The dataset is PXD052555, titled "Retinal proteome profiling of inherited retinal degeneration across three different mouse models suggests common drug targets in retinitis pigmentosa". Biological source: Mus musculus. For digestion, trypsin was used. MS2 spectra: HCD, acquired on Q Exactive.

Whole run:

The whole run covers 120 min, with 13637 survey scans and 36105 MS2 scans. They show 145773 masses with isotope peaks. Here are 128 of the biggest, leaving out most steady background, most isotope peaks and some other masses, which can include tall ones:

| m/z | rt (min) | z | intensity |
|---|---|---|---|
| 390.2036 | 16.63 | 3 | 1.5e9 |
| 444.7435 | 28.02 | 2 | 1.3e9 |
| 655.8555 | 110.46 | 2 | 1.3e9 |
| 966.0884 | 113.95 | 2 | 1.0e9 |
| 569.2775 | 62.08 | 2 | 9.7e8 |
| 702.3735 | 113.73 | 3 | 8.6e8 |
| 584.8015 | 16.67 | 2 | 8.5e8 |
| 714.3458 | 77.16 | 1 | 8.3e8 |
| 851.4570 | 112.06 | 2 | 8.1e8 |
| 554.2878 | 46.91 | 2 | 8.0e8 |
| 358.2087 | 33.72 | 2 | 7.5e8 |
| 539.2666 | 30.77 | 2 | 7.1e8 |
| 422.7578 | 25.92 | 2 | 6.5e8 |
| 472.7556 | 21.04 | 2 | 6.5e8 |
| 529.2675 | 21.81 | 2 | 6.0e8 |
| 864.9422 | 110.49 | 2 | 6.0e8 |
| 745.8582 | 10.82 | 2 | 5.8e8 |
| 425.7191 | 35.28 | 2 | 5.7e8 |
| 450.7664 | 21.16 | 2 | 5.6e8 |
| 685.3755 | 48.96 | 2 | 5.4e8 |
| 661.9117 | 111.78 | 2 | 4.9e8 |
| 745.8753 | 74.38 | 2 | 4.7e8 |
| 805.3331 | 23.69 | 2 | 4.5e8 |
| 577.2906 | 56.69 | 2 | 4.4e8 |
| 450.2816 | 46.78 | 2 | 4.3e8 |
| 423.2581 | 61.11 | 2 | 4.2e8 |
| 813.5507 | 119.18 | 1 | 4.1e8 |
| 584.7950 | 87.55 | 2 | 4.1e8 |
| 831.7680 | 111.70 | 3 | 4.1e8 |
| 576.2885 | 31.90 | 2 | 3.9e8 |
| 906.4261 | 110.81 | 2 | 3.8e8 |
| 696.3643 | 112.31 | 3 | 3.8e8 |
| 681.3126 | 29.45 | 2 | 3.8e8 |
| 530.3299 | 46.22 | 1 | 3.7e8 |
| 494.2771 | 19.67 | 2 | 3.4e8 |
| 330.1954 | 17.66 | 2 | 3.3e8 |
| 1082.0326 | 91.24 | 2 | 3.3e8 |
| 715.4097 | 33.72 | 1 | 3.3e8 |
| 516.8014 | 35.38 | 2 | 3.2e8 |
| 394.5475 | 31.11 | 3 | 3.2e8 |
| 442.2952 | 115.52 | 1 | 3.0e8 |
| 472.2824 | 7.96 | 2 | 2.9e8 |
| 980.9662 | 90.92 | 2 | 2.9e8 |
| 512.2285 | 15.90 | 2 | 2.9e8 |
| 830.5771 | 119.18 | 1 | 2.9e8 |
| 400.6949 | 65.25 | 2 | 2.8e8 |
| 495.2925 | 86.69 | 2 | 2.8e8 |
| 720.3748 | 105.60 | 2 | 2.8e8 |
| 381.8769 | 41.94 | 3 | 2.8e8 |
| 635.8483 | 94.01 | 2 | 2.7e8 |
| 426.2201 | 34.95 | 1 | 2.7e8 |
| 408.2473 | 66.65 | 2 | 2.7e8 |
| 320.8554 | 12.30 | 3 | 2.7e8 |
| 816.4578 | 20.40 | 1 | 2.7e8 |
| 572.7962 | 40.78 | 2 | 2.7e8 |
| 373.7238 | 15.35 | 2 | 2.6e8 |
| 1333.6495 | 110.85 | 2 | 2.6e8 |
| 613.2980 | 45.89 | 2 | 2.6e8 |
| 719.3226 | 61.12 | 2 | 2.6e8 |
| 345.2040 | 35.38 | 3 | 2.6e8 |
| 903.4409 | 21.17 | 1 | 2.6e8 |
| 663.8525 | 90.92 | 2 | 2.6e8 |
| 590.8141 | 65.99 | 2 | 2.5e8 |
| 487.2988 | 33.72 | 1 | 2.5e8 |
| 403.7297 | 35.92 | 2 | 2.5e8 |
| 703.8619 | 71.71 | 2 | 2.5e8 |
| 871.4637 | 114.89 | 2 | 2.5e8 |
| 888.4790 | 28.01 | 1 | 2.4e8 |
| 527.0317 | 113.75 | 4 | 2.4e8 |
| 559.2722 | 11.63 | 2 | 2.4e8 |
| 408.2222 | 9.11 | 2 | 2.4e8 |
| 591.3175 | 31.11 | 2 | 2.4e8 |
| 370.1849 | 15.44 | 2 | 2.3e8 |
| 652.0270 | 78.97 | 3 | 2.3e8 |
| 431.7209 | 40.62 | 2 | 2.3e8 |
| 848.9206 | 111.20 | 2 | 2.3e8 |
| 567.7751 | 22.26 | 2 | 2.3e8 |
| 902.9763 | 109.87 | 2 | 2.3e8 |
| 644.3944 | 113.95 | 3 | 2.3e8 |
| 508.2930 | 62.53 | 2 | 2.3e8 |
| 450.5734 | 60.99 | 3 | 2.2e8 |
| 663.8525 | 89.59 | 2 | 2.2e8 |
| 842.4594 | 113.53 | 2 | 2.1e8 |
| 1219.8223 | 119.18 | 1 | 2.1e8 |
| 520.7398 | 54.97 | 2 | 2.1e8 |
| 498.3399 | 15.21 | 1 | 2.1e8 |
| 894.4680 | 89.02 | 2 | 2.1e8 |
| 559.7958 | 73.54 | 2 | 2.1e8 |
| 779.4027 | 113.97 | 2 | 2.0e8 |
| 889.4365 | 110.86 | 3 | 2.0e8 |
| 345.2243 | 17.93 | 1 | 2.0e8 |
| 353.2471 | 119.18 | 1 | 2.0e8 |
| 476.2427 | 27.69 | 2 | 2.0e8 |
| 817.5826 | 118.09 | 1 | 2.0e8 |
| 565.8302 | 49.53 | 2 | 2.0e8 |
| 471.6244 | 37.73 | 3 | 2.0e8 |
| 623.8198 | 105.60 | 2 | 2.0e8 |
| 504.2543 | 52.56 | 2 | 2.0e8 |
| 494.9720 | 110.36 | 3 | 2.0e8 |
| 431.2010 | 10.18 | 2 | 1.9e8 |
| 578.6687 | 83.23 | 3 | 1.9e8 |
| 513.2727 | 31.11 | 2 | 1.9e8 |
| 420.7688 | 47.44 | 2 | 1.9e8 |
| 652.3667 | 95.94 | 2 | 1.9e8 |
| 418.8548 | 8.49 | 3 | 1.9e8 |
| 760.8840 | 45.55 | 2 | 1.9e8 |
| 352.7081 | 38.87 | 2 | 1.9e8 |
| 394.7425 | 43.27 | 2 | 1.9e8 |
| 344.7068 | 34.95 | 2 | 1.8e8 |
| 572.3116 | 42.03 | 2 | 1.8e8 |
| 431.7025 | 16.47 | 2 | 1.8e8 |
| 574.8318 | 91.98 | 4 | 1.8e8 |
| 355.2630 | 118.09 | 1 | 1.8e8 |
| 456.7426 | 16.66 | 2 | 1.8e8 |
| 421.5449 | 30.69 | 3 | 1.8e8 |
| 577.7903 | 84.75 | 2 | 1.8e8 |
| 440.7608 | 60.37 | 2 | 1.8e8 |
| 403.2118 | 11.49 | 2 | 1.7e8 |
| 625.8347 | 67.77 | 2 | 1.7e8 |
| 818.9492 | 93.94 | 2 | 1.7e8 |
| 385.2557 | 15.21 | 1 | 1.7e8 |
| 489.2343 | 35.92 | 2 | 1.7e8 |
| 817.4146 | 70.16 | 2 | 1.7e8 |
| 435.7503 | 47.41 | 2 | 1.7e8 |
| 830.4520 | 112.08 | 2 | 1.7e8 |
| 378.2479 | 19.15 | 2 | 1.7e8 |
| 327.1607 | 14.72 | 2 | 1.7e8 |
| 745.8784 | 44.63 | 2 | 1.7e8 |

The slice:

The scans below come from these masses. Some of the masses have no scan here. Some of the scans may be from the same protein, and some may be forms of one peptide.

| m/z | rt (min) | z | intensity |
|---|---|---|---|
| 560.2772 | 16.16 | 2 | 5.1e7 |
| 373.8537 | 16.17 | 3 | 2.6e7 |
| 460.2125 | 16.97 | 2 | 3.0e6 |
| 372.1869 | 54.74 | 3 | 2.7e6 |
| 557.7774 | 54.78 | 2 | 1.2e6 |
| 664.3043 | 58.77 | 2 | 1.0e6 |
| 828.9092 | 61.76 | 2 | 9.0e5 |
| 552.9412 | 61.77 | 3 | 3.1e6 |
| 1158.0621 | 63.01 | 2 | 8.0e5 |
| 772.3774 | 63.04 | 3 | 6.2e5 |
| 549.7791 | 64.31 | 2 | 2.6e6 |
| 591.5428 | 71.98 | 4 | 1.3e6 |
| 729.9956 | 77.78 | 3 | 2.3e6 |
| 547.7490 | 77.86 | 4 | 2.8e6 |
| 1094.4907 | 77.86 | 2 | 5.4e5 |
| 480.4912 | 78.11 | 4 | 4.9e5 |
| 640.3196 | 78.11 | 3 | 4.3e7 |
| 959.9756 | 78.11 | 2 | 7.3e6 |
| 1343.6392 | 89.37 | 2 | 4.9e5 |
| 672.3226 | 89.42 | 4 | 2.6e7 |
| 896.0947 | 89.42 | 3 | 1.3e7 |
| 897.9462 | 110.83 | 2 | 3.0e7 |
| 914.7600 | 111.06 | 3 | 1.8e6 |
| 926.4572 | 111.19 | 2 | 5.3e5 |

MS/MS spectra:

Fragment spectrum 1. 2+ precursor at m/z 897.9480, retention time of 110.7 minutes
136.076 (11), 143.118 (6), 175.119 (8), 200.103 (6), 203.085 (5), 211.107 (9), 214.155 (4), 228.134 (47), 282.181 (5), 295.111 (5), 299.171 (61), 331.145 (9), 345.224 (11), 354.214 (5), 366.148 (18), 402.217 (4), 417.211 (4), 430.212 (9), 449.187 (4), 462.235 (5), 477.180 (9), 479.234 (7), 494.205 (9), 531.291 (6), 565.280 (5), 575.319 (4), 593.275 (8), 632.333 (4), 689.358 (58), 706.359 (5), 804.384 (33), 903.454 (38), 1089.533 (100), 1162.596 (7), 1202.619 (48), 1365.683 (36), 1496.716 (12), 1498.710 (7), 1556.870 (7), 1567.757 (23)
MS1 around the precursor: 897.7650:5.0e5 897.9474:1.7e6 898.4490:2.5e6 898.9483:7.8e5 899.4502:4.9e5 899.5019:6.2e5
Fragment annotation: 175.119 [y1], 345.224 [y3], 531.291 [y5], 632.333 [y6], 689.358 [y7], 804.384 [y8], 903.454 [y9], 1089.533 [y10], 1202.619 [y11], 1365.683 [y12], 1496.716 [y13], 1567.757 [y14], 228.134 [b2], 299.171 [b3], 430.212 [b4], 593.275 [b5], 706.359 [b6], 211.107 [b2-NH3], 402.217 [a4], 565.280 [a5], 200.103 [int(QA)], 203.085 [int(AM)], 295.111 [int(MY)], 331.145 [int(QAM)], 366.148 [int(AMY)], 479.234 [int(AMYI)], 494.205 [int(QAMY)], 136.076 [Imm-Y]
Top hit: VQAMYIWVDGTGEGLR
ID confidence: 0.99
From: Glutamine synthetase (Glul, P15105)

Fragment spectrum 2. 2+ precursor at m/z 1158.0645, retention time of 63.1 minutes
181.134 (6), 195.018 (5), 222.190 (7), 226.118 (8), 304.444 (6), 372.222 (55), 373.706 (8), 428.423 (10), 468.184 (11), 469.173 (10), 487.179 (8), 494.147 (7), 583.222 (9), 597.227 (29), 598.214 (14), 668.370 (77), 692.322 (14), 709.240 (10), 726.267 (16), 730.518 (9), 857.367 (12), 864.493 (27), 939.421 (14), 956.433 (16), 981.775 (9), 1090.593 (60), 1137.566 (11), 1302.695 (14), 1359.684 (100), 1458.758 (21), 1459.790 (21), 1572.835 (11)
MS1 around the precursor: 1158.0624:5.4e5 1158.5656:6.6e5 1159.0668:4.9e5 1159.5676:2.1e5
Fragment annotation: 372.222 [y3], 668.370 [y6], 864.493 [y8], 1090.593 [y10], 1359.684 [y13], 1458.758 [y14], 857.367 [b8], 956.433 [b9], 468.184 [b5-H2O], 469.173 [b5-NH3], 597.227 [b6-H2O], 598.214 [b6-NH3], 726.267 [b7-H2O], 939.421 [b9-NH3], 226.118 [int(QP)]
Top hit: EQGGNEELVGPDPEPVPAQPQK
ID confidence: 0.90
From: Zinc finger protein 512 (Znf512, Q69Z99)

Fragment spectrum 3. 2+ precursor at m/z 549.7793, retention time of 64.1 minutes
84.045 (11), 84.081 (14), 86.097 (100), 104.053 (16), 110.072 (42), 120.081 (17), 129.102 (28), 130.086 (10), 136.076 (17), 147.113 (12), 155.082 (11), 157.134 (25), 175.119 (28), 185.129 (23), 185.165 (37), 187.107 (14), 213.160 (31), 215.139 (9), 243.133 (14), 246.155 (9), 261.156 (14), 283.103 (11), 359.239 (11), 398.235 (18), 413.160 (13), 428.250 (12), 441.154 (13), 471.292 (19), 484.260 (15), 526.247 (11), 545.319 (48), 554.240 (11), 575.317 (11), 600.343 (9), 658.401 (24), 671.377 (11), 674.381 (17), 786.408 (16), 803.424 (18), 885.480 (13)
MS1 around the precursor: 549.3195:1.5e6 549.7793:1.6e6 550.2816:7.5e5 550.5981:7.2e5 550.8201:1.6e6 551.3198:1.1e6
Fragment annotation: 175.119 [y1], 246.155 [y2], 359.239 [y3], 545.319 [y4], 658.401 [y5], 398.235 [y6 2+], 484.260 [y8 2+], 441.154 [b4], 554.240 [b5], 413.160 [a4], 526.247 [a5], 157.134 [int(IA-CO)], 185.129 [int(IA)], 86.097 [Imm-L/I], 104.053 [Imm-M], 110.072 [Imm-H]
Top hit: MGDHLWIAR
ID confidence: 0.99
From: Glutamine synthetase (Glul, P15105)

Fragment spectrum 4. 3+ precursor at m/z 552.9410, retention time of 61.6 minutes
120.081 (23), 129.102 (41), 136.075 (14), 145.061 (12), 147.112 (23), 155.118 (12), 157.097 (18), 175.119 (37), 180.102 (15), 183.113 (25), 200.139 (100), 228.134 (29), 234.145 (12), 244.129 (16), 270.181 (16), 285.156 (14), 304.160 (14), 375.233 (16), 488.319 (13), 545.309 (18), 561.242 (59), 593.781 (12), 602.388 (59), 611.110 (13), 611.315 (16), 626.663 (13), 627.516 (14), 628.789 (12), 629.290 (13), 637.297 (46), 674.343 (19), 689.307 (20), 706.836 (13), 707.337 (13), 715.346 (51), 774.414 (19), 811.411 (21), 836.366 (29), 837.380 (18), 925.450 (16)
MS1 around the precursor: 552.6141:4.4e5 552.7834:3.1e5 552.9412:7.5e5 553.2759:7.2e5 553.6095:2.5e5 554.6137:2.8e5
Fragment annotation: 175.119 [y1], 304.160 [y2], 545.309 [y4], 674.343 [y5], 811.411 [y6], 925.450 [y7], 593.781 [y9 2+], 637.297 [y10 2+], 715.346 [y12 2+], 228.134 [b2], 285.156 [b3], 628.789 [y10-NH3 2+], 706.836 [y12-NH3 2+], 200.139 [a2], 129.102 [int(GV-CO)], 157.097 [int(GV)], 244.129 [int(GVS)], 270.181 [int(LGV)], 120.081 [Imm-F], 629.290 [y10-NH3 2+ M+1], 707.337 [y12-NH3 2+ M+1]
Top hit: NLGVSNFNHEQLER
ID confidence: 0.99
From: 1,5-anhydro-D-fructose reductase (Akr1e2, Q9DCT1)

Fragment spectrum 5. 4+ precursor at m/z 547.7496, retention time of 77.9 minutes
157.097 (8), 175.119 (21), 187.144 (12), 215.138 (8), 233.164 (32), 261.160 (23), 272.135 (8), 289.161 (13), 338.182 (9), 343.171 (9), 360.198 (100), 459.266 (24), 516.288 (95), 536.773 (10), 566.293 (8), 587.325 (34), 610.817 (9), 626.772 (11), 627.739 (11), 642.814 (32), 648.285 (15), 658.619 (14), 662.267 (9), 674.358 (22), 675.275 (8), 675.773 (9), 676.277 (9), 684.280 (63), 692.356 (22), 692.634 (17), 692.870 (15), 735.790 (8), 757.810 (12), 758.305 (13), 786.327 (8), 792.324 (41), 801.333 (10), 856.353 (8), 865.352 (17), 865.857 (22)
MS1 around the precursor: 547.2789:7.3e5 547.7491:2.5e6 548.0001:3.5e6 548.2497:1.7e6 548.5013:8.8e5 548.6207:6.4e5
Fragment annotation: 175.119 [y1], 289.161 [y2], 360.198 [y3], 459.266 [y4], 516.288 [y5], 587.325 [y6], 674.358 [y7], 658.619 [y18 3+], 215.138 [b2], 626.772 [b11 2+], 684.280 [b12 2+], 757.810 [b13 2+], 801.333 [b14 2+], 865.352 [b16 2+], 272.135 [y2-NH3], 343.171 [y3-NH3], 675.275 [b12-H2O 2+], 675.773 [b12-NH3 2+], 792.324 [b14-H2O 2+], 856.353 [b16-H2O 2+], 187.144 [a2], 157.097 [int(GV)], 676.277 [b12-NH3 2+ M+1], 758.305 [b13 2+ M+1], 865.857 [b16 2+ M+1]
Top hit: LTGFHETSNINDFSAGVANR plus a calcium ion in place of two protons (+37.947 Da), site not determined
ID confidence: 0.90
From: Glutamine synthetase (Glul, P15105)

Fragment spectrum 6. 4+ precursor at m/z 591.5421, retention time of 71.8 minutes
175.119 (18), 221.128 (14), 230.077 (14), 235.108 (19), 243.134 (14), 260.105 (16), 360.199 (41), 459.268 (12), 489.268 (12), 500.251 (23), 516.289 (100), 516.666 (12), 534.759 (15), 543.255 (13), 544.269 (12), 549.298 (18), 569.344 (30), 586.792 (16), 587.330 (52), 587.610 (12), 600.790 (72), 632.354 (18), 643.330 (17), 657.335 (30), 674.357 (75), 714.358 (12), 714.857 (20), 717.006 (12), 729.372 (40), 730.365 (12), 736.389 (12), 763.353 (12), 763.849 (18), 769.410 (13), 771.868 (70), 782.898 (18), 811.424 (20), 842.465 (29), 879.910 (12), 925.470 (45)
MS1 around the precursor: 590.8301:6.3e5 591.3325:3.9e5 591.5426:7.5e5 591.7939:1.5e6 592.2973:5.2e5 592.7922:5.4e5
Fragment annotation: 175.119 [y1], 360.199 [y3], 459.268 [y4], 516.289 [y5], 587.330 [y6], 674.357 [y7], 632.354 [b5], 769.410 [b6], 500.251 [b8 2+], 600.790 [b10 2+], 657.335 [b11 2+], 714.358 [b12 2+], 771.868 [b13 2+], 534.759 [b9-H2O 2+], 763.353 [b13-NH3 2+], 879.910 [b15-H2O 2+], 230.077 [int(ND)], 235.108 [int(FS)], 714.857 [b12 2+ M+1], 763.849 [b13-NH3 2+ M+1]
Top hit: (+57.02)-RLTGFHETSNINDFSAGVANR
ID confidence: 0.50
Not ruled out: RLTGFH(+57.02)ETSNINDFSAGVANR, probability 0.05; another sequence or form, probability 0.45
Localization is not certain.
From: Glutamine synthetase (Glul, P15105), if the peptide is right

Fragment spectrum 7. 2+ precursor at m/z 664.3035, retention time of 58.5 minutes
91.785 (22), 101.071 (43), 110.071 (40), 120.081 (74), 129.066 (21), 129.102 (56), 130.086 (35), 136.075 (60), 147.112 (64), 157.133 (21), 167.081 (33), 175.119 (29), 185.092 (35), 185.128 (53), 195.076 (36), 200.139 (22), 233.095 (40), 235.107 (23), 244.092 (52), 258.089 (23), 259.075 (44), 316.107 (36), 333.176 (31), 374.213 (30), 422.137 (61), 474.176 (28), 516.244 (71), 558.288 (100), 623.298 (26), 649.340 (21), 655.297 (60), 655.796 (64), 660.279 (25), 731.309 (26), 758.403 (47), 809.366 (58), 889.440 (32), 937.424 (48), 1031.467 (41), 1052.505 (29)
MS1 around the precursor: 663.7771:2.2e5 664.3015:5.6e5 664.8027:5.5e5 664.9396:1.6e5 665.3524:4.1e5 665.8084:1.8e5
Fragment annotation: 147.112 [y1], 333.176 [y3], 558.288 [y5], 758.403 [y7], 889.440 [y8], 1052.505 [y9], 129.102 [y1-H2O], 130.086 [y1-NH3], 258.089 [b2-H2O], 259.075 [b2-NH3], 422.137 [b3-NH3], 101.071 [a1], 655.297 [p-H2O 2+], 655.796 [p-NH3 2+], 136.075 [Imm-Y]
Top hit: QM(+15.99)YMSLPQGEK
ID confidence: 0.99
From: Glutamine synthetase (Glul, P15105)

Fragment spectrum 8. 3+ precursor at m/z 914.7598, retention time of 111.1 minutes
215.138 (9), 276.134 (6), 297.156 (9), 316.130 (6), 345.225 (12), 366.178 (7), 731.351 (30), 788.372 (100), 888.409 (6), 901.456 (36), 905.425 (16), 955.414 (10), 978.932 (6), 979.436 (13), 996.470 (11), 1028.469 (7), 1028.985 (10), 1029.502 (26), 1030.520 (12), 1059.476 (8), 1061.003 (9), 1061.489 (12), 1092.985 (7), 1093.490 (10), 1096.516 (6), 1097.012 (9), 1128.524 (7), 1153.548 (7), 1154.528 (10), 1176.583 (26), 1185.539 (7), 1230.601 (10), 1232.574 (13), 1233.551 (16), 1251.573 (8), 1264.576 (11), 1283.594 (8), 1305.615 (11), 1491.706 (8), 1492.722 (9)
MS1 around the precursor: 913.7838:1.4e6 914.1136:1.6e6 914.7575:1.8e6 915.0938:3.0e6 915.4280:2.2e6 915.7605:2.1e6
Fragment annotation: -
Top hit: unassigned

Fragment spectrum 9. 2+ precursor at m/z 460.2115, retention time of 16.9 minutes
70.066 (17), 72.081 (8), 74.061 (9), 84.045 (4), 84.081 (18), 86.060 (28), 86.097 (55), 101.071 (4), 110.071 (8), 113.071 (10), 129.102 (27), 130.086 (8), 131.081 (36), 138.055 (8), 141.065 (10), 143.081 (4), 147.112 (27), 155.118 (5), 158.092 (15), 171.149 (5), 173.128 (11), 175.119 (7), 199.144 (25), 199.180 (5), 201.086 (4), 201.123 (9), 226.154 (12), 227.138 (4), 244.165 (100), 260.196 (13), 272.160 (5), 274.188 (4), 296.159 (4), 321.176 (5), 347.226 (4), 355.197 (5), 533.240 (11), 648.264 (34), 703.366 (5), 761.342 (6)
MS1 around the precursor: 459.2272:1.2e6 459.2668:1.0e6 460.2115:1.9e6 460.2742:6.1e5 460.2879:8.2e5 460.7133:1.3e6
Fragment annotation: 147.112 [y1], 244.165 [y2], 533.240 [y4], 648.264 [y5], 761.342 [y6], 272.160 [b2], 129.102 [y1-H2O], 130.086 [y1-NH3], 226.154 [y2-H2O], 227.138 [y2-NH3], 355.197 [y3-H2O], 131.081 [a1], 70.066 [Imm-P], 74.061 [Imm-T], 84.045 [Imm-E-H2O], 84.081 [Imm-K-NH3], 86.097 [Imm-L/I]
Top hit: (+57.02)-TLDC(+57.02)EPK
ID confidence: 0.90
From: Glutamine synthetase (Glul, P15105)

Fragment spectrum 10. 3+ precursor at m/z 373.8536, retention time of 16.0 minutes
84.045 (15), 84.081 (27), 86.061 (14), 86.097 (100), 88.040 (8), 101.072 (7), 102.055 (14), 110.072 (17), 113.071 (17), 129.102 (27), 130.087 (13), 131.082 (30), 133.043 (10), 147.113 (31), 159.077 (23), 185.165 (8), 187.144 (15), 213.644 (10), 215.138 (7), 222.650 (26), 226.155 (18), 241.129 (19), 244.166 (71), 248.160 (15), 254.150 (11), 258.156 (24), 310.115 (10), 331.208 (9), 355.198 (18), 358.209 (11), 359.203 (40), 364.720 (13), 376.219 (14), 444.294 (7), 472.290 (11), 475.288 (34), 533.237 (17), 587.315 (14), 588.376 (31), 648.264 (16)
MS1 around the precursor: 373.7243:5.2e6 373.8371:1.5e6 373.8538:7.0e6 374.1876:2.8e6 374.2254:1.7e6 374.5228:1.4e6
Relative to scan 9, this peptide measures about 200.13 Da heavier. Recurring here: scan 9's y1, y2, y4 and y5. Shifted by that mass: that scan's b2 to 472.290 (b4 here).
Fragment annotation: 147.113 [y1], 244.166 [y2], 533.237 [y4], 648.264 [y5], 258.156 [b2], 359.203 [b3], 472.290 [b4], 587.315 [b5], 129.102 [y1-H2O], 130.087 [y1-NH3], 226.155 [y2-H2O], 355.198 [y3-H2O], 241.129 [b2-NH3], 331.208 [a3], 444.294 [a4], 187.144 [int(TL-CO)], 215.138 [int(TL)], 84.045 [Imm-E-H2O], 84.081 [Imm-K-NH3], 86.097 [Imm-L/I], 88.040 [Imm-D], 102.055 [Imm-E], 133.043 [Imm-C(cam)]
Top hit: TRTLDC(+57.02)EPK
ID confidence: 0.99
From: Glutamine synthetase (Glul, P15105)

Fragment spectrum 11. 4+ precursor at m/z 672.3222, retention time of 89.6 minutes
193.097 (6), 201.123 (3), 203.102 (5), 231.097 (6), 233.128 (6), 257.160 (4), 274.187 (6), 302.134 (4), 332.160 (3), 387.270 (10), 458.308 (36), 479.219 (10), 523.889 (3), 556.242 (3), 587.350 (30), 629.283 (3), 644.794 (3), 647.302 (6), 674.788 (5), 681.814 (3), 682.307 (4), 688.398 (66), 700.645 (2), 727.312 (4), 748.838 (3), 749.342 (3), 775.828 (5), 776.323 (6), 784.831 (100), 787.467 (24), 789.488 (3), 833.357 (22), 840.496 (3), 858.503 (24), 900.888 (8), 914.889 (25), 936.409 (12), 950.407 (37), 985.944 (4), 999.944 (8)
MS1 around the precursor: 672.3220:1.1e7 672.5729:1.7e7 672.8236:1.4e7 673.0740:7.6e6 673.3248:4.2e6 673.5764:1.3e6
Fragment annotation: 274.187 [y2], 387.270 [y3], 458.308 [y4], 587.350 [y5], 688.398 [y6], 787.467 [y7], 858.503 [y8], 647.302 [b11 2+], 727.312 [b12 2+], 784.831 [b13 2+], 833.357 [b14 2+], 914.889 [b15 2+], 950.407 [b16 2+], 999.944 [b17 2+], 700.645 [b18 3+], 257.160 [y2-NH3], 840.496 [y8-H2O], 775.828 [b13-H2O 2+], 776.323 [b13-NH3 2+], 193.097 [a2], 201.123 [int(VT)], 203.102 [int(TE-CO)], 231.097 [int(TE)], 302.134 [int(TEA)], 332.160 [int(PYA)]
Top hit: GYFEDRRPSANC(+57.02)DPYAVTEAIVR
ID confidence: 0.99
From: Glutamine synthetase (Glul, P15105)

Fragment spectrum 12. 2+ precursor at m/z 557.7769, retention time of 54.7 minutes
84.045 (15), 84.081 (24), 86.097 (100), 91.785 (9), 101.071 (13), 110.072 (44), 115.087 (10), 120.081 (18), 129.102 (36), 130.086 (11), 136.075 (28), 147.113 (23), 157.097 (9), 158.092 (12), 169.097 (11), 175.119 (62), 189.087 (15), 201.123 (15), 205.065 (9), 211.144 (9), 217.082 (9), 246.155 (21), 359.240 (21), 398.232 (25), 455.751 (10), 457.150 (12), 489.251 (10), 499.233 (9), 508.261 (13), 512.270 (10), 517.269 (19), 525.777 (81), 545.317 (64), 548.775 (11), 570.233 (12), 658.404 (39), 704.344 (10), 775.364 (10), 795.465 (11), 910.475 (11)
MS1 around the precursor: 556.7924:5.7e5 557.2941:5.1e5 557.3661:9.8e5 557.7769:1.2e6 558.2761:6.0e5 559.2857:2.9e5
Relative to scan 3, this peptide measures about 16.00 Da heavier. Shared peaks include that scan's y1, y2, y3, y4, y5 and y6 2+. Shifted by that mass: that scan's b4 to 457.150, b5 to 570.233.
Fragment annotation: 175.119 [y1], 246.155 [y2], 359.240 [y3], 545.317 [y4], 658.404 [y5], 795.465 [y6], 398.232 [y6 2+], 910.475 [y7], 455.751 [y7 2+], 205.065 [b2], 457.150 [b4], 570.233 [b5], 158.092 [y1-NH3], 525.777 [p-CH4SO 2+], 548.775 [p-H2O 2+], 86.097 [Imm-L/I], 110.072 [Imm-H]
Top hit: M(+15.99)GDHLWIAR
ID confidence: 0.99
From: Glutamine synthetase (Glul, P15105)

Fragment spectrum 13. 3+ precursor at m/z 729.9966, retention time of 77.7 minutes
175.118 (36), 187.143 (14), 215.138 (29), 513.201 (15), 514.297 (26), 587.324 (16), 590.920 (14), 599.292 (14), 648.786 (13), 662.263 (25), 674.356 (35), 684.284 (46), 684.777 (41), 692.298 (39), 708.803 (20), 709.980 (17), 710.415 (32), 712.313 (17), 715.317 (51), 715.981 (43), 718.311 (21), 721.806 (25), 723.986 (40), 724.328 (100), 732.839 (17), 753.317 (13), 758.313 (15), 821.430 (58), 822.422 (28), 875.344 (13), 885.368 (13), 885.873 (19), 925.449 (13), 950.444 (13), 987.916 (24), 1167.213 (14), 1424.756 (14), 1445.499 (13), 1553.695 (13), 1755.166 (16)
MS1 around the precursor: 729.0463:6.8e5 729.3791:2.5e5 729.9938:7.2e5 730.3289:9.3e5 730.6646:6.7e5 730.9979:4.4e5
Fragment annotation: 175.118 [y1], 587.324 [y6], 674.356 [y7], 821.430 [y8], 885.368 [y16 2+], 692.298 [y19 3+], 215.138 [b2], 684.284 [b12 2+], 187.143 [a2], 723.986 [p-H2O 3+], 724.328 [p-NH3 3+], 885.873 [y16 2+ M+1]
Top hit: LTGFHETSNINDFSAGVANR with a calcium ion in place of two protons (+37.947 Da) (unlocalised)
ID confidence: 0.40
Not ruled out: another sequence or form, probability 0.60
From: Glutamine synthetase (Glul, P15105), if the peptide is right

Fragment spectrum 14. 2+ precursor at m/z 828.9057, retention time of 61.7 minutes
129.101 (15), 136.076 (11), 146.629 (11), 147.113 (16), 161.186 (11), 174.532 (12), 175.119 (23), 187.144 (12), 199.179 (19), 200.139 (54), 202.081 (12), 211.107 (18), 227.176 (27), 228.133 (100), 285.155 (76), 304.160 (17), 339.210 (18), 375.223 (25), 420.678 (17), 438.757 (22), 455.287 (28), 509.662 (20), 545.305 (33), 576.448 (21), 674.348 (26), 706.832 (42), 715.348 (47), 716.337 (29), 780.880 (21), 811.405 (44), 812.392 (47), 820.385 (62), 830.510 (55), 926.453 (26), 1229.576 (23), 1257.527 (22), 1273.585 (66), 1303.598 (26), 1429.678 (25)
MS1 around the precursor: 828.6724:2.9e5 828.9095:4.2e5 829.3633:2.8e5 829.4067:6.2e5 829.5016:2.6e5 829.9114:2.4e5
Same neutral mass as scan 4, at another charge and at about the same time. Recurring here: that scan's b2, b3, y1, y2, y4, y5, y6 and y12 2+.
Fragment annotation: 175.119 [y1], 304.160 [y2], 545.305 [y4], 674.348 [y5], 811.405 [y6], 1273.585 [y10], 1429.678 [y12], 715.348 [y12 2+], 228.133 [b2], 285.155 [b3], 706.832 [y12-NH3 2+], 211.107 [b2-NH3], 200.139 [a2], 820.385 [p-NH3 2+], 202.081 [int(SN)]
Top hit: NLGVSNFNHEQLER
ID confidence: 0.99
From: 1,5-anhydro-D-fructose reductase (Akr1e2, Q9DCT1)

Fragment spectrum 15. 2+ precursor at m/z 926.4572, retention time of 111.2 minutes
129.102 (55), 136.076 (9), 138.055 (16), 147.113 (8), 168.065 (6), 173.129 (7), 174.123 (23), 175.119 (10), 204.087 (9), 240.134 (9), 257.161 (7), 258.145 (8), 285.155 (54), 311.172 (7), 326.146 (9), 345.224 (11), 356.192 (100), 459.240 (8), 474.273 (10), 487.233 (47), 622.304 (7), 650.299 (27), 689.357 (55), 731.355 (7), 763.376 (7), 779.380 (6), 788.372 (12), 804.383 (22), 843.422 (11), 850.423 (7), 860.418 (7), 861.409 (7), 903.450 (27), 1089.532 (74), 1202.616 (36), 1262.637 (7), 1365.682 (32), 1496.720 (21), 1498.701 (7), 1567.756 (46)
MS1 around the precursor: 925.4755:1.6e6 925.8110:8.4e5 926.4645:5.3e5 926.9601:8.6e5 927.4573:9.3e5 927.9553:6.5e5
Against scan 1, this peptide measures about 57.02 Da heavier. Recurring here: that scan's y7, y8, y9, y10, y11, y12, y13 and y14. Shifted by that mass: scan 1's b2 to 285.155, b3 to 356.192, b4 to 487.233, b5 to 650.299, b6 to 763.376.
Fragment annotation: 175.119 [y1], 345.224 [y3], 689.357 [y7], 804.383 [y8], 903.450 [y9], 1089.532 [y10], 1202.616 [y11], 1365.682 [y12], 1496.720 [y13], 1567.756 [y14], 285.155 [b2], 356.192 [b3], 487.233 [b4], 650.299 [b5], 763.376 [b6], 129.102 [a1], 257.161 [a2], 459.240 [a4], 622.304 [a5], 136.076 [Imm-Y]
Top hit: (+57.02)-VQAMYIWVDGTGEGLR
ID confidence: 0.75
Not ruled out: another sequence or form, probability 0.25
From: Glutamine synthetase (Glul, P15105), if the peptide is right

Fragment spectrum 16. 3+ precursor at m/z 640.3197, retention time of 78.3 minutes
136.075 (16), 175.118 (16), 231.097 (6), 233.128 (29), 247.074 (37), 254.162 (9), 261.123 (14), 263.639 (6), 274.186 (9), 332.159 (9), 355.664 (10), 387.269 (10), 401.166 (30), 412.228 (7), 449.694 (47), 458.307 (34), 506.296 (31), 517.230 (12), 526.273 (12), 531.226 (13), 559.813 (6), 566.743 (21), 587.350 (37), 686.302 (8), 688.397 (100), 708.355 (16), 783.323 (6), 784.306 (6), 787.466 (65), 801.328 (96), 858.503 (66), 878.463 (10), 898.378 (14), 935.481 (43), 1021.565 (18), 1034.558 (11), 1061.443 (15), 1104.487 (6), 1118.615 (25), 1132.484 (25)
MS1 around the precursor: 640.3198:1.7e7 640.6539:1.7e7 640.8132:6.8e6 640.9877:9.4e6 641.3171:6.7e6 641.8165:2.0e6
Compared with scan 11, this peptide measures about 767.32 Da lighter. Shared peaks include scan 11's y2, y3, y4, y5, y6, y7 and y8. Moved by the same mass, divided by the ion's charge: that scan's b11 2+ to 263.639 (b5 2+ here), b13 2+ to 401.166 (b7 2+ here), b14 2+ to 449.694 (b8 2+ here), b15 2+ to 531.226 (b9 2+ here), b16 2+ to 566.743 (b10 2+ here).
Fragment annotation: 175.118 [y1], 274.186 [y2], 387.269 [y3], 458.307 [y4], 587.350 [y5], 688.397 [y6], 787.466 [y7], 858.503 [y8], 1021.565 [y9], 1118.615 [y10], 559.813 [y10 2+], 254.162 [b2], 412.228 [b4], 526.273 [b5], 263.639 [b5 2+], 686.302 [b6], 801.328 [b7], 401.166 [b7 2+], 898.378 [b8], 449.694 [b8 2+], 1061.443 [b9], 531.226 [b9 2+], 1132.484 [b10], 566.743 [b10 2+], 783.323 [b7-H2O], 784.306 [b7-NH3], 1104.487 [a10], 231.097 [int(TE)], 233.128 [int(PY-CO)], 261.123 [int(PY)], 332.159 [int(PYA)], 136.075 [Imm-Y]
Top hit: RPSANC(+57.02)DPYAVTEAIVR
ID confidence: 0.99
From: Glutamine synthetase (Glul, P15105)
Apparently also in the isolation window: MDVGGLSDPYVK (2+, m/z 640.81): 247.074 [b2], 506.296 [y4], 708.355 [y6], 878.463 [y8], 935.481 [y9]

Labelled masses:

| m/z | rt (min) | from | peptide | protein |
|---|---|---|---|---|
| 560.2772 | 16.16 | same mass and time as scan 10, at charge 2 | TRTLDC(+57.02)EPK | Glul |
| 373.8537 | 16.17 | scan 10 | TRTLDC(+57.02)EPK | Glul |
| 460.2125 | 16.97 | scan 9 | (+57.02)-TLDC(+57.02)EPK | Glul |
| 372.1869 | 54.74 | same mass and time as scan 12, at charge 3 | M(+15.99)GDHLWIAR | Glul |
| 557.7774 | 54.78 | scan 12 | M(+15.99)GDHLWIAR | Glul |
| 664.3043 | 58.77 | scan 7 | QM(+15.99)YMSLPQGEK | Glul |
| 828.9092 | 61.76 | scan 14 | NLGVSNFNHEQLER | Akr1e2 |
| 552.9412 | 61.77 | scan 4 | NLGVSNFNHEQLER | Akr1e2 |
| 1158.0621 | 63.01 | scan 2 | EQGGNEELVGPDPEPVPAQPQK | Znf512 |
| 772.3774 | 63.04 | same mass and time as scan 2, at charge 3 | EQGGNEELVGPDPEPVPAQPQK | Znf512 |
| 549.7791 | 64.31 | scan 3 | MGDHLWIAR | Glul |
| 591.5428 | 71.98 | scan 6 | (+57.02)-RLTGFHETSNINDFSAGVANR (only a guess) | Glul, if the peptide is right |
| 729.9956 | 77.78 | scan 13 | LTGFHETSNINDFSAGVANR plus a calcium ion in place of two protons (+37.947 Da), site not determined (only a guess) | Glul, if the peptide is right |
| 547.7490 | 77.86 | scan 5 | LTGFHETSNINDFSAGVANR with a calcium ion in place of two protons (+37.947 Da) (unlocalised) | Glul |
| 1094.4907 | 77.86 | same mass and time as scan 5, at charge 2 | LTGFHETSNINDFSAGVANR plus a calcium ion in place of two protons (+37.947 Da), site not determined | Glul |
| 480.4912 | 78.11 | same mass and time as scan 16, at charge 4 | RPSANC(+57.02)DPYAVTEAIVR | Glul |
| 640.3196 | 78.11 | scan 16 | RPSANC(+57.02)DPYAVTEAIVR | Glul |
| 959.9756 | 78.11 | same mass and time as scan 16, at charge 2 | RPSANC(+57.02)DPYAVTEAIVR | Glul |
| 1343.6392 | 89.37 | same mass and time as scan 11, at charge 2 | GYFEDRRPSANC(+57.02)DPYAVTEAIVR | Glul |
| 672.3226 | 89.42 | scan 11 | GYFEDRRPSANC(+57.02)DPYAVTEAIVR | Glul |
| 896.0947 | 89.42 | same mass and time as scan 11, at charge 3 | GYFEDRRPSANC(+57.02)DPYAVTEAIVR | Glul |
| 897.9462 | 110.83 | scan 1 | VQAMYIWVDGTGEGLR | Glul |
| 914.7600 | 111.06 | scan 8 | unknown | - |
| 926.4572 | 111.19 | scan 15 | (+57.02)-VQAMYIWVDGTGEGLR (uncertain) | Glul, if the peptide is right |

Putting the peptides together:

- Scans 1, 3, 5, 7, 9, 10, 11, 12 and 16: 8 peptides of Glutamine synthetase (Glul, P15105). These scans cover residues 15-41, 44-52, 214-222, 300-319 and 335-357 of its 373 residues. Scans 6, 13 and 15 may belong here too.